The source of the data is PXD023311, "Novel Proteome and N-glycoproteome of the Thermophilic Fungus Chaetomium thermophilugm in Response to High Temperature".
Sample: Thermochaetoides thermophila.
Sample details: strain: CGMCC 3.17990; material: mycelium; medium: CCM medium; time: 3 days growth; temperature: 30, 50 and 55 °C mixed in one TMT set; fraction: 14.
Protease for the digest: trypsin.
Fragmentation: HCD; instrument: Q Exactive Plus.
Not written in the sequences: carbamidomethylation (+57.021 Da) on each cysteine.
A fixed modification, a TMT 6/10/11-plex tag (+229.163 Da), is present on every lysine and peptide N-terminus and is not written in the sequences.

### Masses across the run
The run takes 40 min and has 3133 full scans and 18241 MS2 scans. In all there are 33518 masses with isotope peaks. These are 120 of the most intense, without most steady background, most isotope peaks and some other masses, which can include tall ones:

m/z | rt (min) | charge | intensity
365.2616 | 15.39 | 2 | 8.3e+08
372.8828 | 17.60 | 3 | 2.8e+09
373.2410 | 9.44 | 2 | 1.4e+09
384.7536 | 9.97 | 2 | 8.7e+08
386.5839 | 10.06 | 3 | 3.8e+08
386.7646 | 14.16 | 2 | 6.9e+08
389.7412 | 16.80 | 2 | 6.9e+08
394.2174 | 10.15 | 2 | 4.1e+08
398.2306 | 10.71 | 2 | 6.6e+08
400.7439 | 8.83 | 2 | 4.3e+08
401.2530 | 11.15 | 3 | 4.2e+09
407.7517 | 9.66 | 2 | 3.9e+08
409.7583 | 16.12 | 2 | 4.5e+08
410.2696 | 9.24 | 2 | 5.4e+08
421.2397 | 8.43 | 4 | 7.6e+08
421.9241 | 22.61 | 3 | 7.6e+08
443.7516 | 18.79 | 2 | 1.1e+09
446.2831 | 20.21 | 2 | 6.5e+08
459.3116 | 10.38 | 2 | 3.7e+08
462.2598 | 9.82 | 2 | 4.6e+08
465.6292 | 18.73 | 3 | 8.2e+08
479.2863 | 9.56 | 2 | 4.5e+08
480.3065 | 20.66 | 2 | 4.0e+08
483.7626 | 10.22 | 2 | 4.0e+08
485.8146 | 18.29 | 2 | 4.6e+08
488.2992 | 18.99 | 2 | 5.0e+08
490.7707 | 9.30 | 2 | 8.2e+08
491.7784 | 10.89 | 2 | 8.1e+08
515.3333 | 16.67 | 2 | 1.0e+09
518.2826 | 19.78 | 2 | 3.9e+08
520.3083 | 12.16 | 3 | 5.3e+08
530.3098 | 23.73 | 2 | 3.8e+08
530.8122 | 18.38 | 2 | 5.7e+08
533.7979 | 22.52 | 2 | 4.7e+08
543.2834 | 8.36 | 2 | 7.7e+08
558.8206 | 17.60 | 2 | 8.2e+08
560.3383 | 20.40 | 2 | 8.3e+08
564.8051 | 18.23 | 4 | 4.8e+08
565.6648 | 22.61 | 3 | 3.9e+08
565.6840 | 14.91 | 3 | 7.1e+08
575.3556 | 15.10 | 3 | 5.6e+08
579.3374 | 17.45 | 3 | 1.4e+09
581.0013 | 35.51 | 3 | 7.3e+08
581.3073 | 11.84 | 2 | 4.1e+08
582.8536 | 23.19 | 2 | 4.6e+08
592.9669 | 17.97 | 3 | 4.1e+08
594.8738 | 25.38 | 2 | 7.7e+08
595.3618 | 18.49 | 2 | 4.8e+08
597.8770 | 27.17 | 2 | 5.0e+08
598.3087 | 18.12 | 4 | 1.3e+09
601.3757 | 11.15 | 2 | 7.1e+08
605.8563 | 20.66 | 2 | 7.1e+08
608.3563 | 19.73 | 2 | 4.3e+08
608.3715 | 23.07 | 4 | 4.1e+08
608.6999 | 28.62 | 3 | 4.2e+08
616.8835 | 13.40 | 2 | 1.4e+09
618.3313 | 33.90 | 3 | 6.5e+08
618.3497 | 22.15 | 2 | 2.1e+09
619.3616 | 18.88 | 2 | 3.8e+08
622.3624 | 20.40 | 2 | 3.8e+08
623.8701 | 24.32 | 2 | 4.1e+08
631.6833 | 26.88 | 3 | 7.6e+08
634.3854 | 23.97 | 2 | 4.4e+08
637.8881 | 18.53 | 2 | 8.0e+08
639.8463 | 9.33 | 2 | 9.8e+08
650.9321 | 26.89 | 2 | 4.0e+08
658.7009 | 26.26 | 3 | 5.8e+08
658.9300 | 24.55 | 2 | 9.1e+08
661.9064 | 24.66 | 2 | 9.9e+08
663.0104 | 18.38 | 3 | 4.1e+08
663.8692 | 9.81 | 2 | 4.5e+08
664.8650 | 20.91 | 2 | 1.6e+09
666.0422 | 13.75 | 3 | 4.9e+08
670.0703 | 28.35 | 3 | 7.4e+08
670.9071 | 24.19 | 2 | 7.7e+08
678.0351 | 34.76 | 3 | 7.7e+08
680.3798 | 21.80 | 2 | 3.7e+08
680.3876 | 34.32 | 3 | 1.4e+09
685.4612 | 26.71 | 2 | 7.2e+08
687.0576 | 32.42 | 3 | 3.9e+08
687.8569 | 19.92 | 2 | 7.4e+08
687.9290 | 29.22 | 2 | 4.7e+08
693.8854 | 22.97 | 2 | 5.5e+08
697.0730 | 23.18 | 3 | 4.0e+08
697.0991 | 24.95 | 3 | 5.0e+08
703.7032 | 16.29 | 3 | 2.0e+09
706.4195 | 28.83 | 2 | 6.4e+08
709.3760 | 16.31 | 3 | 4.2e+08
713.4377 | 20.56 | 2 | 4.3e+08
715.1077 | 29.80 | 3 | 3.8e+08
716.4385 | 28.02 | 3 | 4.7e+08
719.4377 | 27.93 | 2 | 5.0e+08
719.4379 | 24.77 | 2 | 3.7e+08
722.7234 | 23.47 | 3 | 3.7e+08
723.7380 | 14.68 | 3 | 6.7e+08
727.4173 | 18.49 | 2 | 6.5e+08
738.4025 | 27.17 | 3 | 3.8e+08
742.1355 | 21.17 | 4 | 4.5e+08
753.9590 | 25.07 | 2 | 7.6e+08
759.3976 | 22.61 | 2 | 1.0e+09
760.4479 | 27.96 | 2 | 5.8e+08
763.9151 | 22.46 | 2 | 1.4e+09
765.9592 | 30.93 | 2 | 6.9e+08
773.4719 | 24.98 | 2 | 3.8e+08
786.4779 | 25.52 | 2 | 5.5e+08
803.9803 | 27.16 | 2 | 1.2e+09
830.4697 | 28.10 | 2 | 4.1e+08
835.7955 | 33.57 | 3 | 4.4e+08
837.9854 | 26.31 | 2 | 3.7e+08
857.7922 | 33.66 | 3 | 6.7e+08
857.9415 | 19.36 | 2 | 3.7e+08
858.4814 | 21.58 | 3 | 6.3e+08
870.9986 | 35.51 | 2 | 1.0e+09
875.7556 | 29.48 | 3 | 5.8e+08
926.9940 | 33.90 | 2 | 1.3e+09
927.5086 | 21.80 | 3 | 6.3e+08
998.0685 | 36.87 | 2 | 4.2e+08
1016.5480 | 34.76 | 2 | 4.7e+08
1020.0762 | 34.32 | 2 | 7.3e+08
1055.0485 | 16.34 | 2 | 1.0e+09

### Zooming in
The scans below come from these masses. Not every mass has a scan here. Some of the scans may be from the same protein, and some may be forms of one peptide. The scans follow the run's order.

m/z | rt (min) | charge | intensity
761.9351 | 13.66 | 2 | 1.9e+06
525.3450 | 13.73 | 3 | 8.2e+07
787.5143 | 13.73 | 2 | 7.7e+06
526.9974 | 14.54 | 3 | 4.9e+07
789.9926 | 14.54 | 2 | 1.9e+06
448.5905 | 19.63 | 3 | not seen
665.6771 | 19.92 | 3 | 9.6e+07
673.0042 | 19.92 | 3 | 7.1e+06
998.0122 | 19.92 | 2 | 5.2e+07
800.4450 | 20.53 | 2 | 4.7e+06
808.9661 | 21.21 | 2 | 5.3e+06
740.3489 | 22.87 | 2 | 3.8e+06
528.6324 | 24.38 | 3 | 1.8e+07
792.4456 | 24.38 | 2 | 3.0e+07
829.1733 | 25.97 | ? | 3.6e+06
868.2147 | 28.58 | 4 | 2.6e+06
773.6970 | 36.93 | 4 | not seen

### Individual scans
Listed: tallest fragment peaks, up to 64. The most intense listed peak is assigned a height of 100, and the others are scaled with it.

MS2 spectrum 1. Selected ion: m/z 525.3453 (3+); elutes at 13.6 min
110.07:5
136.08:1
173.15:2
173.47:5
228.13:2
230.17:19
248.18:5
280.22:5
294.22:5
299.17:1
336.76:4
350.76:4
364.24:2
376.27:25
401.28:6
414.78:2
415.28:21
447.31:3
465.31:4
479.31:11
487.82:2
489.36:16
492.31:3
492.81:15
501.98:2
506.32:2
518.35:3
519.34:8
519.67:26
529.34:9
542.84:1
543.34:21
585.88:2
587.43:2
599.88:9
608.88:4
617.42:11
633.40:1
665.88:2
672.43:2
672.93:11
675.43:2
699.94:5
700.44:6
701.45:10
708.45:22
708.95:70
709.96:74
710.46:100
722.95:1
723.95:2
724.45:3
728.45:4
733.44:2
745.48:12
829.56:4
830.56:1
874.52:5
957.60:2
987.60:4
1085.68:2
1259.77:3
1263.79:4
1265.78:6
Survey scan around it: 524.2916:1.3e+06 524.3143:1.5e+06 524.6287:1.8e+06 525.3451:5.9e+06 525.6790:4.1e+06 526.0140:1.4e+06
Sequence: KLEQQIK, 99%
From: 26S proteasome regulatory subunit 7 homolog (CTHT_0054470, G0SBR1, Chaetomium thermophilum)
Annotation: precursor-NH3+++ 519.67, y1 376.27, b5++ 543.34, b3++ 415.28, whole tag 230.17, y2 489.36, y4 745.48, b4++ 479.31, y3 617.42, b6++ 599.88, precursor-H2O+++ 519.34, b1++ 294.22, y5 874.52, y6 987.60, b2++ 350.76, y4-NH3 728.45, b1 587.43, b4 957.60, b5 1085.68

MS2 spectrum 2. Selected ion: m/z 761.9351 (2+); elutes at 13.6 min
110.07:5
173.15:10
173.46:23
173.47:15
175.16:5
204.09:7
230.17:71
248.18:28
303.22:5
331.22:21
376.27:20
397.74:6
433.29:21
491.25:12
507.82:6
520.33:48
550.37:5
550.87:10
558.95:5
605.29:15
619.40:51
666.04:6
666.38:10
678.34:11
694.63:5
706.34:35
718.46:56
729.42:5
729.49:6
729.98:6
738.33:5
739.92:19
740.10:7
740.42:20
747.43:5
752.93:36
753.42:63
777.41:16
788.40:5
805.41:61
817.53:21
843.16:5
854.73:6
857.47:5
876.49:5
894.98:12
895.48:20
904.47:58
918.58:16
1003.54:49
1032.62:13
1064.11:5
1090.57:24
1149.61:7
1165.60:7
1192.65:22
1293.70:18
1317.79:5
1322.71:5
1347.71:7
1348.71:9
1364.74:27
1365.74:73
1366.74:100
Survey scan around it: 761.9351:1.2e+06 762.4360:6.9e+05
Sequence: TCNTVVVSGK, 99%
From: Non-specific serine/threonine protein kinase (CTHT_0029300, G0S842, Chaetomium thermophilum)
Annotation: whole tag 230.17, precursor-NH3++ 753.42, b5 805.41, b6 904.47, y5 718.46, y4 619.40, b7 1003.54, y3 520.33, precursor-H2O++ 752.93, b4 706.34, b8 1090.57, y9 1192.65, y2 433.29, y6 817.53, b1 331.22, y1 376.27, y7 918.58, a5 777.41, b3 605.29, y8 1032.62, b2 491.25, a4 678.34, a1 303.22

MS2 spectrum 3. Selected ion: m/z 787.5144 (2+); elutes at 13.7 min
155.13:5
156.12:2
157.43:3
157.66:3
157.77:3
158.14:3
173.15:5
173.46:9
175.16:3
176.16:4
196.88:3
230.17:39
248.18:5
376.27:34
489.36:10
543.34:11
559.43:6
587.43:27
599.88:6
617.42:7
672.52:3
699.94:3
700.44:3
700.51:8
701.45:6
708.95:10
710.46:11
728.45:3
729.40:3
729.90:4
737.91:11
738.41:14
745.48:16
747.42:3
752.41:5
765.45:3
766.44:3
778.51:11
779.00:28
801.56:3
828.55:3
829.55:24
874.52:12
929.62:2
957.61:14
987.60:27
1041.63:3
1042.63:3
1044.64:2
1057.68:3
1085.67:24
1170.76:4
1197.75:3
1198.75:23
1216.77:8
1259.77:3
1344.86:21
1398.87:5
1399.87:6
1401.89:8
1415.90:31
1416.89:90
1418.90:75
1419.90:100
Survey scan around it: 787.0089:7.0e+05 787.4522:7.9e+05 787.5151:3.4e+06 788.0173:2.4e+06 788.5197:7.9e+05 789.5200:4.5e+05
Same neutral mass as scan 1, at another charge and at about the same time. Shared peaks include scan 1's b5++, b6++, y1, y2, y3, y4, y5 and y6.
Sequence: KLEQQIK, 99%
From: 26S proteasome regulatory subunit 7 homolog (CTHT_0054470, G0SBR1, Chaetomium thermophilum)
Annotation: whole tag 230.17, y1 376.27, precursor-NH3++ 779.00, b1 587.43, y6 987.60, b5 1085.67, b3 829.55, b6 1198.75, y4 745.48, b4 957.61, y5 874.52, precursor-H2O++ 778.51, b5++ 543.34, y2 489.36, b2 700.51, y3 617.42, b6++ 599.88, a1 559.43, a6 1170.76, a5 1057.68, a3 801.56, y4-NH3 728.45, a2 672.52, a4 929.62

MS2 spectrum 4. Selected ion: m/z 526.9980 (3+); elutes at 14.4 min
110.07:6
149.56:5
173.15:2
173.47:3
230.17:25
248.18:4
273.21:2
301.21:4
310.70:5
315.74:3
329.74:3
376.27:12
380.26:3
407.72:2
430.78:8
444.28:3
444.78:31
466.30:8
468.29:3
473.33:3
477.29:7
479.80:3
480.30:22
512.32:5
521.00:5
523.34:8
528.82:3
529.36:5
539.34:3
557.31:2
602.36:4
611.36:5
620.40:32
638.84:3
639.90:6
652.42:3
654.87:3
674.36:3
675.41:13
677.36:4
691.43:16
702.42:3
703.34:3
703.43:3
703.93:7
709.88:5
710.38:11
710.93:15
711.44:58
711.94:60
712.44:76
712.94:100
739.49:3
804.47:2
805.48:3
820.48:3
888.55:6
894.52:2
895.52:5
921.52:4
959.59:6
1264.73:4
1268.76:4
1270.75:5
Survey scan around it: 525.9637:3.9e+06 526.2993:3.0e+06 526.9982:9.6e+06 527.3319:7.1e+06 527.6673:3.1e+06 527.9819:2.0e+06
Sequence: AKTEAPFK, 99%
From: Succinyl-CoA:3-ketoacid-coenzyme A transferase (CTHT_0017510, G0S2K1, Chaetomium thermophilum)
Annotation: y3 620.40, b4++ 444.78, whole tag 230.17, b5++ 480.30, y4 691.43, y1 376.27, y2 523.34, b5 959.59, b4 888.55, y7++ 639.90, y3++ 310.70, precursor-H2O+++ 521.00, b1 301.21, y6 921.52, b7++ 602.36, b2++ 329.74, b3++ 380.26, b6++ 528.82, y5 820.48, a1 273.21

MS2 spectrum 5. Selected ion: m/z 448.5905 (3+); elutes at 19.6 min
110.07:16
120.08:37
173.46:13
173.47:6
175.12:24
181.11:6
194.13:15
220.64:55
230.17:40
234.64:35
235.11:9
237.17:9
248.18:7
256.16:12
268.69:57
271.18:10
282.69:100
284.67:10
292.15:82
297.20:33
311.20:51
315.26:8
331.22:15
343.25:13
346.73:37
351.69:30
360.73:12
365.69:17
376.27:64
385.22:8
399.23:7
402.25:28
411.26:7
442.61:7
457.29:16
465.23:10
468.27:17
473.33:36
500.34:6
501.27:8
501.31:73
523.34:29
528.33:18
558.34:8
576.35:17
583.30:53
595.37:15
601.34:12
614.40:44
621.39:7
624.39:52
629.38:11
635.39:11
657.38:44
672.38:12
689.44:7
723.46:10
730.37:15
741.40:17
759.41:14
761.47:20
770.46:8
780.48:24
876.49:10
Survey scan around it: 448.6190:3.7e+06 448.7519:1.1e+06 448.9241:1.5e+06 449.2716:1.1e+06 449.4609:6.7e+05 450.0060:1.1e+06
Sequence: THDFIVNLR, 99%
From: Non-specific serine/threonine protein kinase (CTHT_0029300, G0S842, Chaetomium thermophilum)
Annotation: b3++ 292.15, y4 501.31, b3 583.30, y5 614.40, whole tag 230.17, immonium F 120.08, b2++ 234.64, y3 402.25, y1 175.12, y6 761.47, b2 468.27, b4++ 365.69, immonium H 110.07, b1 331.22, b4 730.37, y2-NH3 271.18, y7 876.49, y3-NH3 385.22

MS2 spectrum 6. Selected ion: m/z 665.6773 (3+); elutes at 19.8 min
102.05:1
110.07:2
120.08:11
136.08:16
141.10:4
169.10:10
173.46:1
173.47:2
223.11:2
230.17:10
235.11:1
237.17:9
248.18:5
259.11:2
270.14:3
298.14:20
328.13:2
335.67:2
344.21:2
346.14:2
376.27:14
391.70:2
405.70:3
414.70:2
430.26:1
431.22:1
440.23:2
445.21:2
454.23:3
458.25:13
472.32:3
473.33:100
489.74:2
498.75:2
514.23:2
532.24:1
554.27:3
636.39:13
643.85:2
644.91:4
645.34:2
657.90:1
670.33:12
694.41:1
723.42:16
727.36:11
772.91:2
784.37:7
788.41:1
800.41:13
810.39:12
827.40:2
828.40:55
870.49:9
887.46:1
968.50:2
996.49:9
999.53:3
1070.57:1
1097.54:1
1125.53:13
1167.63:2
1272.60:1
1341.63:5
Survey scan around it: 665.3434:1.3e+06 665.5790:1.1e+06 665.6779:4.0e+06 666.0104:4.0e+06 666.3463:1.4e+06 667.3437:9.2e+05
Sequence: NNPDGTPAEFSYPK, 99%
From: Succinyl-CoA:3-ketoacid-coenzyme A transferase (CTHT_0017510, G0S2K1, Chaetomium thermophilum)
Annotation: y2 473.33, b6 828.40, int PAE 298.14, immonium Y 136.08, y4 723.42, y1 376.27, b2 458.25, b9 1125.53, y3 636.39, a6 800.41, b6-H2O 810.39, b4 670.33, immonium F 120.08, b5 727.36, int PA 169.10, whole tag 230.17, y2++ 237.17, b8 996.49, y5 870.49, b11-H2O 1341.63, int PA-CO 141.10, y6 999.53, int TPA 270.14, b1 344.21, a8 968.50, int PAEF 445.21, y8 1167.63, a9 1097.54, y7 1070.57, int PAEFS 532.24, immonium E 102.05, b10 1272.60, a2 430.26, int FS 235.11

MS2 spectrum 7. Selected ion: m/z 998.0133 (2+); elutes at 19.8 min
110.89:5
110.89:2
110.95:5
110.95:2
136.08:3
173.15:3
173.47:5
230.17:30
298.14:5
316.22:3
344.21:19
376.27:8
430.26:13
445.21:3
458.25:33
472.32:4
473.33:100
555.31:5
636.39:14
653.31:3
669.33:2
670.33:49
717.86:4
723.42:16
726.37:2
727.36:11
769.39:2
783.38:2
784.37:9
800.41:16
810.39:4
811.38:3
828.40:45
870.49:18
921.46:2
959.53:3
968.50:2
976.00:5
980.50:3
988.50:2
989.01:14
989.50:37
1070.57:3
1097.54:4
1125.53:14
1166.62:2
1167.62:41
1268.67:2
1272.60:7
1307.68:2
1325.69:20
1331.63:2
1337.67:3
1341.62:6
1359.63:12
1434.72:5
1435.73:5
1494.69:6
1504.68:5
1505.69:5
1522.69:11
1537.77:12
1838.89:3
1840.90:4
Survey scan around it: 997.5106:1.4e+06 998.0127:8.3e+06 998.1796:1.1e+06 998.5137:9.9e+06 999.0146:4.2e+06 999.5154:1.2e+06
Same neutral mass as scan 6, at another charge and at about the same time. Recurring here: that scan's b10, y1, y2, y3, y4, y5, y7 and y8.
Sequence: NNPDGTPAEFSYPK, 99%
From: Succinyl-CoA:3-ketoacid-coenzyme A transferase (CTHT_0017510, G0S2K1, Chaetomium thermophilum)
Annotation: y2 473.33, b4 670.33, b6 828.40, y8 1167.62, precursor-NH3++ 989.50, b2 458.25, whole tag 230.17, y10 1325.69, b1 344.21, y5 870.49, y4 723.42, a6 800.41, b9 1125.53, y3 636.39, precursor-H2O++ 989.01, a2 430.26, y12 1537.77, b11 1359.63, b12 1522.69, b5 727.36, y1 376.27, b10 1272.60, a12 1494.69, b11-H2O 1341.62, b12-H2O M+1 1505.69, b3 555.31, b12-H2O 1504.68, int PAE 298.14, b6-H2O 810.39, a9 1097.54, b6-NH3 811.38, b4-NH3 653.31, a1 316.22, immonium Y 136.08, int PAEF 445.21, y7 1070.57, a11 1331.63, y9 1268.67, y10-H2O 1307.68, y12++ 769.39

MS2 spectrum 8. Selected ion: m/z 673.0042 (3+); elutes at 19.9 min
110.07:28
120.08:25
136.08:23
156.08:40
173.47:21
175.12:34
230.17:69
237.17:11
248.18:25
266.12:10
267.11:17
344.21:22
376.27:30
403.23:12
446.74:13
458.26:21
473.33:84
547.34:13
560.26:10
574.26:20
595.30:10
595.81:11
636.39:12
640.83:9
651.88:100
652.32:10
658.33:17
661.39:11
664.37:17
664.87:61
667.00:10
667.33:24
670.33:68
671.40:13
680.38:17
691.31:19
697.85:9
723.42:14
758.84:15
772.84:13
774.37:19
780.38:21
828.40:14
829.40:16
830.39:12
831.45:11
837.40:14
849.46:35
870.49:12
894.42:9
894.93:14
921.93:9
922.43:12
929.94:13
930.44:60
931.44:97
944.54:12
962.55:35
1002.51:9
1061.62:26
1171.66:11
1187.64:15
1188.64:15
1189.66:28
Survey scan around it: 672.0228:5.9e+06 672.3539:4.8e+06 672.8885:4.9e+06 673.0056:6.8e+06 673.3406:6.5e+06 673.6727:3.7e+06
Relative to scan 7, this peptide measures about 21.98 Da heavier. Recurring here: scan 7's b2, b4, b6, y1, y2, y3, y4 and y5. Moved by the same mass, divided by the ion's charge: that scan's y12++ to 780.38.
Sequence: NNPDGTPAEFSYPK with a sodium ion in place of a proton (+21.982 Da); the site is not settled, 90%
From: Succinyl-CoA:3-ketoacid-coenzyme A transferase (CTHT_0017510, G0S2K1, Chaetomium thermophilum)
Annotation: y2 473.33, whole tag 230.17, b4 670.33, y1 376.27, immonium F 120.08, precursor-NH3+++ 667.33, immonium Y 136.08, b1 344.21, y12++ 780.38, b2 458.26, y4 723.42, b6 828.40, y13++ 837.40, y3 636.39, y5 870.49, y8++ M+1 595.81, y2++ 237.17, y8++ 595.30, b4-H2O 652.32, precursor-H2O+++ 667.00

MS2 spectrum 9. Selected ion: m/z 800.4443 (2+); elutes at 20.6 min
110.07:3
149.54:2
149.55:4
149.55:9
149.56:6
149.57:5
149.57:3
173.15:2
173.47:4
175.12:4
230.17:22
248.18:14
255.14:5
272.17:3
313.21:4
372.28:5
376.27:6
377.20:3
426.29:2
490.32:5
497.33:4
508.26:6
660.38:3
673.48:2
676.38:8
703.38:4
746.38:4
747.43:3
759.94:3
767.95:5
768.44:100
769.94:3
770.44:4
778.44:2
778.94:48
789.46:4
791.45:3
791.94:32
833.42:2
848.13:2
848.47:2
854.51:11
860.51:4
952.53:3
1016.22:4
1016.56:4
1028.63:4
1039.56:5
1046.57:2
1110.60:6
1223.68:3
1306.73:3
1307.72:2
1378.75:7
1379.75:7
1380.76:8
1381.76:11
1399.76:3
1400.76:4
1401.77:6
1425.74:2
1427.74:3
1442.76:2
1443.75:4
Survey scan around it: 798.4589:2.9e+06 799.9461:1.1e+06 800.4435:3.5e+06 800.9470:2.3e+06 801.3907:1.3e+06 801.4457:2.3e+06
Sequence: M(+15.99)IASYIGENK, 99%
From: Succinyl-CoA:3-ketoacid-coenzyme A transferase (CTHT_0017510, G0S2K1, Chaetomium thermophilum)
Annotation: precursor-CH4SO++ 768.44, precursor-NH3++ 791.94, whole tag 230.17, y4 676.38, y1 376.27, y8 1110.60, y7 1039.56, y2 490.32, y5 789.46, b3-CH4SO 497.33, b6-CH4SO 860.51, y6 952.53, b1 377.20, precursor-H2O++ 791.45, y9 1223.68, b8-CH4SO 1046.57, b2-CH4SO 426.29

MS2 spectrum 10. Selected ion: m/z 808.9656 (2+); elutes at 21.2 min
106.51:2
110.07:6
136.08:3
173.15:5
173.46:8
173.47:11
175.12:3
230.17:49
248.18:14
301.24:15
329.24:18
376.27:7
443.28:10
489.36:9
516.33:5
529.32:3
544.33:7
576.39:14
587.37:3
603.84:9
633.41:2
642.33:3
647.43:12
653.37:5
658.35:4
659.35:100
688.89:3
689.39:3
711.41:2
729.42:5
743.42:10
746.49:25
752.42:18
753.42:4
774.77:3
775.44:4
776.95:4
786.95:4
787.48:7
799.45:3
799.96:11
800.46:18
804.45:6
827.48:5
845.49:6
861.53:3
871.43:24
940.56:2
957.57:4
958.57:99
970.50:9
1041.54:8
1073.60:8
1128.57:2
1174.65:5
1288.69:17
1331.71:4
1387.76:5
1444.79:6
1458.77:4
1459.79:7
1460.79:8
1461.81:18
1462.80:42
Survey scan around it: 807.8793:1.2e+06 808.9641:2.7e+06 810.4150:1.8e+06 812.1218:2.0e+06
Sequence: VNTDPDVASKL, 99%
From: Thioesterase domain-containing protein (CTHT_0030310, G0S3R1, Chaetomium thermophilum)
Annotation: b4 659.35, y7 958.57, whole tag 230.17, y5 746.49, b6 871.43, b1 329.24, precursor-NH3++ 800.46, y10 1288.69, a1 301.24, y3 576.39, y4 647.43, precursor-H2O++ 799.96, b2 443.28, b10++ 743.42, b7 970.50, y2 489.36, b8 1041.54, y8 1073.60, b3 544.33, y9 1174.65, a3 516.33, int PDVASK 827.48, b4-NH3 642.33, y6 861.53, y7-H2O 940.56, b9 1128.57

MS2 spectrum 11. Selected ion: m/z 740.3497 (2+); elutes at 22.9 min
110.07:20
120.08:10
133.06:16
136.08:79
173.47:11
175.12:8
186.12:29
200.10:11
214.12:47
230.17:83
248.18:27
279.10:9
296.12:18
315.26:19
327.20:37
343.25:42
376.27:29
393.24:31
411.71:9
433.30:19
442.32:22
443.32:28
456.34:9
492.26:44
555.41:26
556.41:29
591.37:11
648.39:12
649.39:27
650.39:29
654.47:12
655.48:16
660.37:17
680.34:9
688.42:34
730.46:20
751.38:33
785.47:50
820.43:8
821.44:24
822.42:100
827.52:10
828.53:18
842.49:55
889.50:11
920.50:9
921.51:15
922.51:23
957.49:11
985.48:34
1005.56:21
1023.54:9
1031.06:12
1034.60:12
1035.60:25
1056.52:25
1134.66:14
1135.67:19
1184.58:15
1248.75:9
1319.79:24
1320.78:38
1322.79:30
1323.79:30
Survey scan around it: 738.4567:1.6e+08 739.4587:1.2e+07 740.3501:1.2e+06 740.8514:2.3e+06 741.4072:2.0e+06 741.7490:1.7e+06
Sequence: FN(+0.98)STAAYAQYN, 98%
From: 26S proteasome regulatory subunit 7 homolog (CTHT_0054470, G0SBR1, Chaetomium thermophilum)
Annotation: b6 822.42, whole tag 230.17, immonium Y 136.08, b2 492.26, b7 985.48, b5 751.38, b8 1056.52, y2 296.12, y1 133.06, b9 1184.58, a7 957.49, immonium F 120.08, y2-NH3 279.10, b4 680.34

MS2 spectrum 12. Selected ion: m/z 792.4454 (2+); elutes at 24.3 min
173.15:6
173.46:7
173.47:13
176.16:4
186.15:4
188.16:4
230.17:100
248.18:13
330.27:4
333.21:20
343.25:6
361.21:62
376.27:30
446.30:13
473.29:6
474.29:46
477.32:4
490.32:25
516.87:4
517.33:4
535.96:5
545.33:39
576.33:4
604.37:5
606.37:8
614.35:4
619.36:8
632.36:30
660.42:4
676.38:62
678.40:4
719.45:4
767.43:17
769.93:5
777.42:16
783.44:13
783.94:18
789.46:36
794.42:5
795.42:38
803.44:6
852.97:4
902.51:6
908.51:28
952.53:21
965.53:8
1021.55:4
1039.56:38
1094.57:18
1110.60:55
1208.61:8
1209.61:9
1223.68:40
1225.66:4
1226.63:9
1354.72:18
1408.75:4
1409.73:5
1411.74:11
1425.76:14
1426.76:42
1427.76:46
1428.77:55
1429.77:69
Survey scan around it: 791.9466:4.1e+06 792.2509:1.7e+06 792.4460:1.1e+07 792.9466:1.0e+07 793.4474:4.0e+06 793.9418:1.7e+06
Relative to scan 9, the neutral mass is about 16.00 Da lighter. Shared peaks include that scan's y1, y2, y4, y5, y6, y7, y8 and y9. Shifted by that mass: that scan's b1 to 361.21.
Sequence: MIASYIGENK, 99%
From: Succinyl-CoA:3-ketoacid-coenzyme A transferase (CTHT_0017510, G0S2K1, Chaetomium thermophilum)
Annotation: whole tag 230.17, y4 676.38, b1 361.21, y8 1110.60, b2 474.29, y9 1223.68, b3 545.33, b5 795.42, y7 1039.56, y5 789.46, b4 632.36, y1 376.27, b6 908.51, y2 490.32, y6 952.53, a1 333.21, precursor-NH3++ 783.94, b8 1094.57, a5 767.43, b5-H2O 777.42, precursor-H2O++ 783.44, a2 446.30, b9 M+1 1209.61, b9 1208.61, y3 619.36, b7 965.53, y2-NH3 473.29, a4 604.37, y7-H2O 1021.55, a3 517.33, b4-H2O 614.35

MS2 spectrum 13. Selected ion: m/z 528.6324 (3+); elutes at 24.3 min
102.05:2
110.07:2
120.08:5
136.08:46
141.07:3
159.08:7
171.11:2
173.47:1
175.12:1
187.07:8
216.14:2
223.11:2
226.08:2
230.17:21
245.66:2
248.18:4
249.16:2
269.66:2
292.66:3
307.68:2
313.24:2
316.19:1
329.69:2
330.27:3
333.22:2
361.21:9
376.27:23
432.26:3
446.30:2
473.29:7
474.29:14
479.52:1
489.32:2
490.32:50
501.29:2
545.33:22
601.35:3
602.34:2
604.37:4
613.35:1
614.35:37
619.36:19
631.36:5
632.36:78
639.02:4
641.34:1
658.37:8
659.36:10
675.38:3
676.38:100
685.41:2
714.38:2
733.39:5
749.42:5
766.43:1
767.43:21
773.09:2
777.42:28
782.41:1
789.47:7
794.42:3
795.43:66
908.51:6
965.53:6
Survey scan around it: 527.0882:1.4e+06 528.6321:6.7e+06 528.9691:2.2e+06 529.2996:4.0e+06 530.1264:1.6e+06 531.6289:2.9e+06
The same neutral mass as scan 12, at another charge and at about the same time. Recurring here: scan 12's b5, b6, b7, y1, y2, y3, y4 and y5.
Sequence: MIASYIGENK, 99%
From: Succinyl-CoA:3-ketoacid-coenzyme A transferase (CTHT_0017510, G0S2K1, Chaetomium thermophilum)
Annotation: y4 676.38, b4 632.36, b5 795.43, y2 490.32, immonium Y 136.08, b4-H2O 614.35, b5-H2O 777.42, y1 376.27, b3 545.33, a5 767.43, whole tag 230.17, y3 619.36, b2 474.29, y4-NH3 659.36, b1 361.21, int GE 187.07, y4-H2O 658.37, y5 789.47, y2-NH3 473.29, int AS 159.08, b6 908.51, b7 965.53, a4 604.37, y3-H2O 601.35, int AS-H2O 141.07, int IG 171.11, y4-H2O++ 329.69, immonium E 102.05, a2 446.30, y2++ 245.66, a1 333.22

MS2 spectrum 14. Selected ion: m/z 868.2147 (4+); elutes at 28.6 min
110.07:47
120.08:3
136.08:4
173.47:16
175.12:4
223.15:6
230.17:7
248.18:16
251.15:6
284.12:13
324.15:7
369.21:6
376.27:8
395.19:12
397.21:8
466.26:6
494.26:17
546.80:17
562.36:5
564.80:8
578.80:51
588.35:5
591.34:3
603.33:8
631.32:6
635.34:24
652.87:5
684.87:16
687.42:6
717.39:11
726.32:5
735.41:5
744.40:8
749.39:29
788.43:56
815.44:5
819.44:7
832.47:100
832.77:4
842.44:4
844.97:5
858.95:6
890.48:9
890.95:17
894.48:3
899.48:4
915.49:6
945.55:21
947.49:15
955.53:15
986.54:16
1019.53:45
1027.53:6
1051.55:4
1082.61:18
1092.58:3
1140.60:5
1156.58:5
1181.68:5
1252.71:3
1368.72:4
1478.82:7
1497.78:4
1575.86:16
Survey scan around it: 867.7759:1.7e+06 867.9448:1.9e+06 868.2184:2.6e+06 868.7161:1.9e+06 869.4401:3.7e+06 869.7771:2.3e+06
Sequence: M(+15.99)TIVEAEHIVEPGEIPPEAVHLPGIYVQR as its M+1 isotope, 99%
From: Succinyl-CoA:3-ketoacid-coenzyme A transferase (CTHT_0017510, G0S2K1, Chaetomium thermophilum)
Annotation: y7 832.47, y14++ 788.43, b8++ 578.80, immonium H 110.07, b7 1019.53, b11++ 749.39, b9++ 635.34, y8 945.55, y9 1082.61, b14++ 890.95, int PGEIP 494.26, b10++ 684.87, y18++ 986.54, y14 1575.86, b15++ 947.49, b7-CH4SO 955.53, int EPG 284.12, int PPEA 395.19, b6 890.48, int PGEI 397.21, int PPE 324.15, b5 819.44, y13 1478.82, whole tag 230.17, int HI 251.15, int PPEAVH 631.32, int HI-CO 223.15, b8 1156.58, y7-NH3 815.44, y10 1181.68, y15++ 844.97, y6 735.41, immonium Y 136.08, y1 175.12, b10 1368.72, b11 1497.78, b8-CH4SO 1092.58, b3 591.34, y11 1252.71

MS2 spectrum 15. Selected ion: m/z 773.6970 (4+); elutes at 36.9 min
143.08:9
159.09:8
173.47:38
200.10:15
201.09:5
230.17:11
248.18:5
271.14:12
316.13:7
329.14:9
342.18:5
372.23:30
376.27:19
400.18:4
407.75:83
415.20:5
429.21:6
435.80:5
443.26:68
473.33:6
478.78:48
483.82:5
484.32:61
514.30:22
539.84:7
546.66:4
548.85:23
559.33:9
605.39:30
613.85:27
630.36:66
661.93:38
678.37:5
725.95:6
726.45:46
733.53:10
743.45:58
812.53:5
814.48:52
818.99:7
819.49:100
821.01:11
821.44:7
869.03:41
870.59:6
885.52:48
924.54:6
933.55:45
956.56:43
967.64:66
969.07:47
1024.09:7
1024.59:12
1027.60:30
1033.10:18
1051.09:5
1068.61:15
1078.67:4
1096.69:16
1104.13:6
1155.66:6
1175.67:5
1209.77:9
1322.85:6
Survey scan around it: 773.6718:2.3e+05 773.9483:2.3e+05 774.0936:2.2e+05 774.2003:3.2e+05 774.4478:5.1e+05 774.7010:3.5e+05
Sequence: SIEAIAAAAQAEVWELLEPHKK, 99%
From: Non-specific serine/threonine protein kinase (CTHT_0029300, G0S842, Chaetomium thermophilum)
Annotation: y9++ 819.49, y4 967.64, b4 630.36, y4++ 484.32, b5 743.45, b6 814.48, b7 885.52, y12++ 969.07, y8++ 726.45, y11++ 933.55, b8 956.56, y10++ 869.03, y7++ 661.93, y6++ 605.39, b9 1027.60, y5++ 548.85, y1 376.27, y13++ 1033.10, y5 1096.69, y14++ 1068.61, int AQ 200.10, y13-NH3++ 1024.59, int AAQ 271.14, whole tag 230.17, y2 733.53, int AA 143.08, y6 1209.77, b3 559.33, int QAE 329.14, immonium W 159.09, y5-H2O++ 539.84, y13-H2O++ 1024.09, int WE 316.13, int WEL 429.21, y11-H2O++ 924.54, y15++ 1104.13, y3 870.59, y7 1322.85, b10 1155.66, int EA 201.09, int AAAQ 342.18, int EVW 415.20, y3++ 435.80, y5-H2O 1078.67, int AQAE 400.18, y9+++ 546.66

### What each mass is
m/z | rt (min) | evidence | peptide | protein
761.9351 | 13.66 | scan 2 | TCNTVVVSGK | Non-specific serine/threonine protein kinase (G0S842)
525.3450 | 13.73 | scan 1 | KLEQQIK | 26S proteasome regulatory subunit 7 homolog (G0SBR1)
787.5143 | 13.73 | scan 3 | KLEQQIK | 26S proteasome regulatory subunit 7 homolog (G0SBR1)
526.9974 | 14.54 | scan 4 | AKTEAPFK | Succinyl-CoA:3-ketoacid-coenzyme A transferase (G0S2K1)
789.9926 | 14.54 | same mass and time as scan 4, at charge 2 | AKTEAPFK | Succinyl-CoA:3-ketoacid-coenzyme A transferase (G0S2K1)
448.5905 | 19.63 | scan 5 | THDFIVNLR | Non-specific serine/threonine protein kinase (G0S842)
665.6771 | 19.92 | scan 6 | NNPDGTPAEFSYPK | Succinyl-CoA:3-ketoacid-coenzyme A transferase (G0S2K1)
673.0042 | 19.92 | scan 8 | NNPDGTPAEFSYPK, carrying a sodium ion in place of a proton (+21.982 Da) at an undetermined site | Succinyl-CoA:3-ketoacid-coenzyme A transferase (G0S2K1)
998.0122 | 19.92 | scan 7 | NNPDGTPAEFSYPK | Succinyl-CoA:3-ketoacid-coenzyme A transferase (G0S2K1)
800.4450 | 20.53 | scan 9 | M(+15.99)IASYIGENK | Succinyl-CoA:3-ketoacid-coenzyme A transferase (G0S2K1)
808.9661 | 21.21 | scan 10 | VNTDPDVASKL | Thioesterase domain-containing protein (G0S3R1)
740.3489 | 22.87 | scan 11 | FN(+0.98)STAAYAQYN | 26S proteasome regulatory subunit 7 homolog (G0SBR1)
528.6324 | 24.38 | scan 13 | MIASYIGENK | Succinyl-CoA:3-ketoacid-coenzyme A transferase (G0S2K1)
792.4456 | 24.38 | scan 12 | MIASYIGENK | Succinyl-CoA:3-ketoacid-coenzyme A transferase (G0S2K1)
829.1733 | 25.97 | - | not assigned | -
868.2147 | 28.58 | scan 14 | M(+15.99)TIVEAEHIVEPGEIPPEAVHLPGIYVQR as its M+1 isotope | Succinyl-CoA:3-ketoacid-coenzyme A transferase (G0S2K1)
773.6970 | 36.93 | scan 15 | SIEAIAAAAQAEVWELLEPHKK | Non-specific serine/threonine protein kinase (G0S842)

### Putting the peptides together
- Scans 1, 3 and 11: 2 peptides of 26S proteasome regulatory subunit 7 homolog (CTHT_0054470, G0SBR1, Chaetomium thermophilum). These scans cover residues 47-53 and 425-435 of its 435 residues.
- Scans 2, 5 and 15: 3 peptides of Non-specific serine/threonine protein kinase (CTHT_0029300, G0S842, Chaetomium thermophilum). These scans cover residues 1321-1342, 1412-1420 and 1658-1667 of its 3893 residues.
- Scans 4, 6, 7, 8, 9, 12, 13 and 14: 4 peptides of Succinyl-CoA:3-ketoacid-coenzyme A transferase (CTHT_0017510, G0S2K1, Chaetomium thermophilum). These scans cover residues 111-120, 174-187, 240-268 and 507-514 of its 523 residues.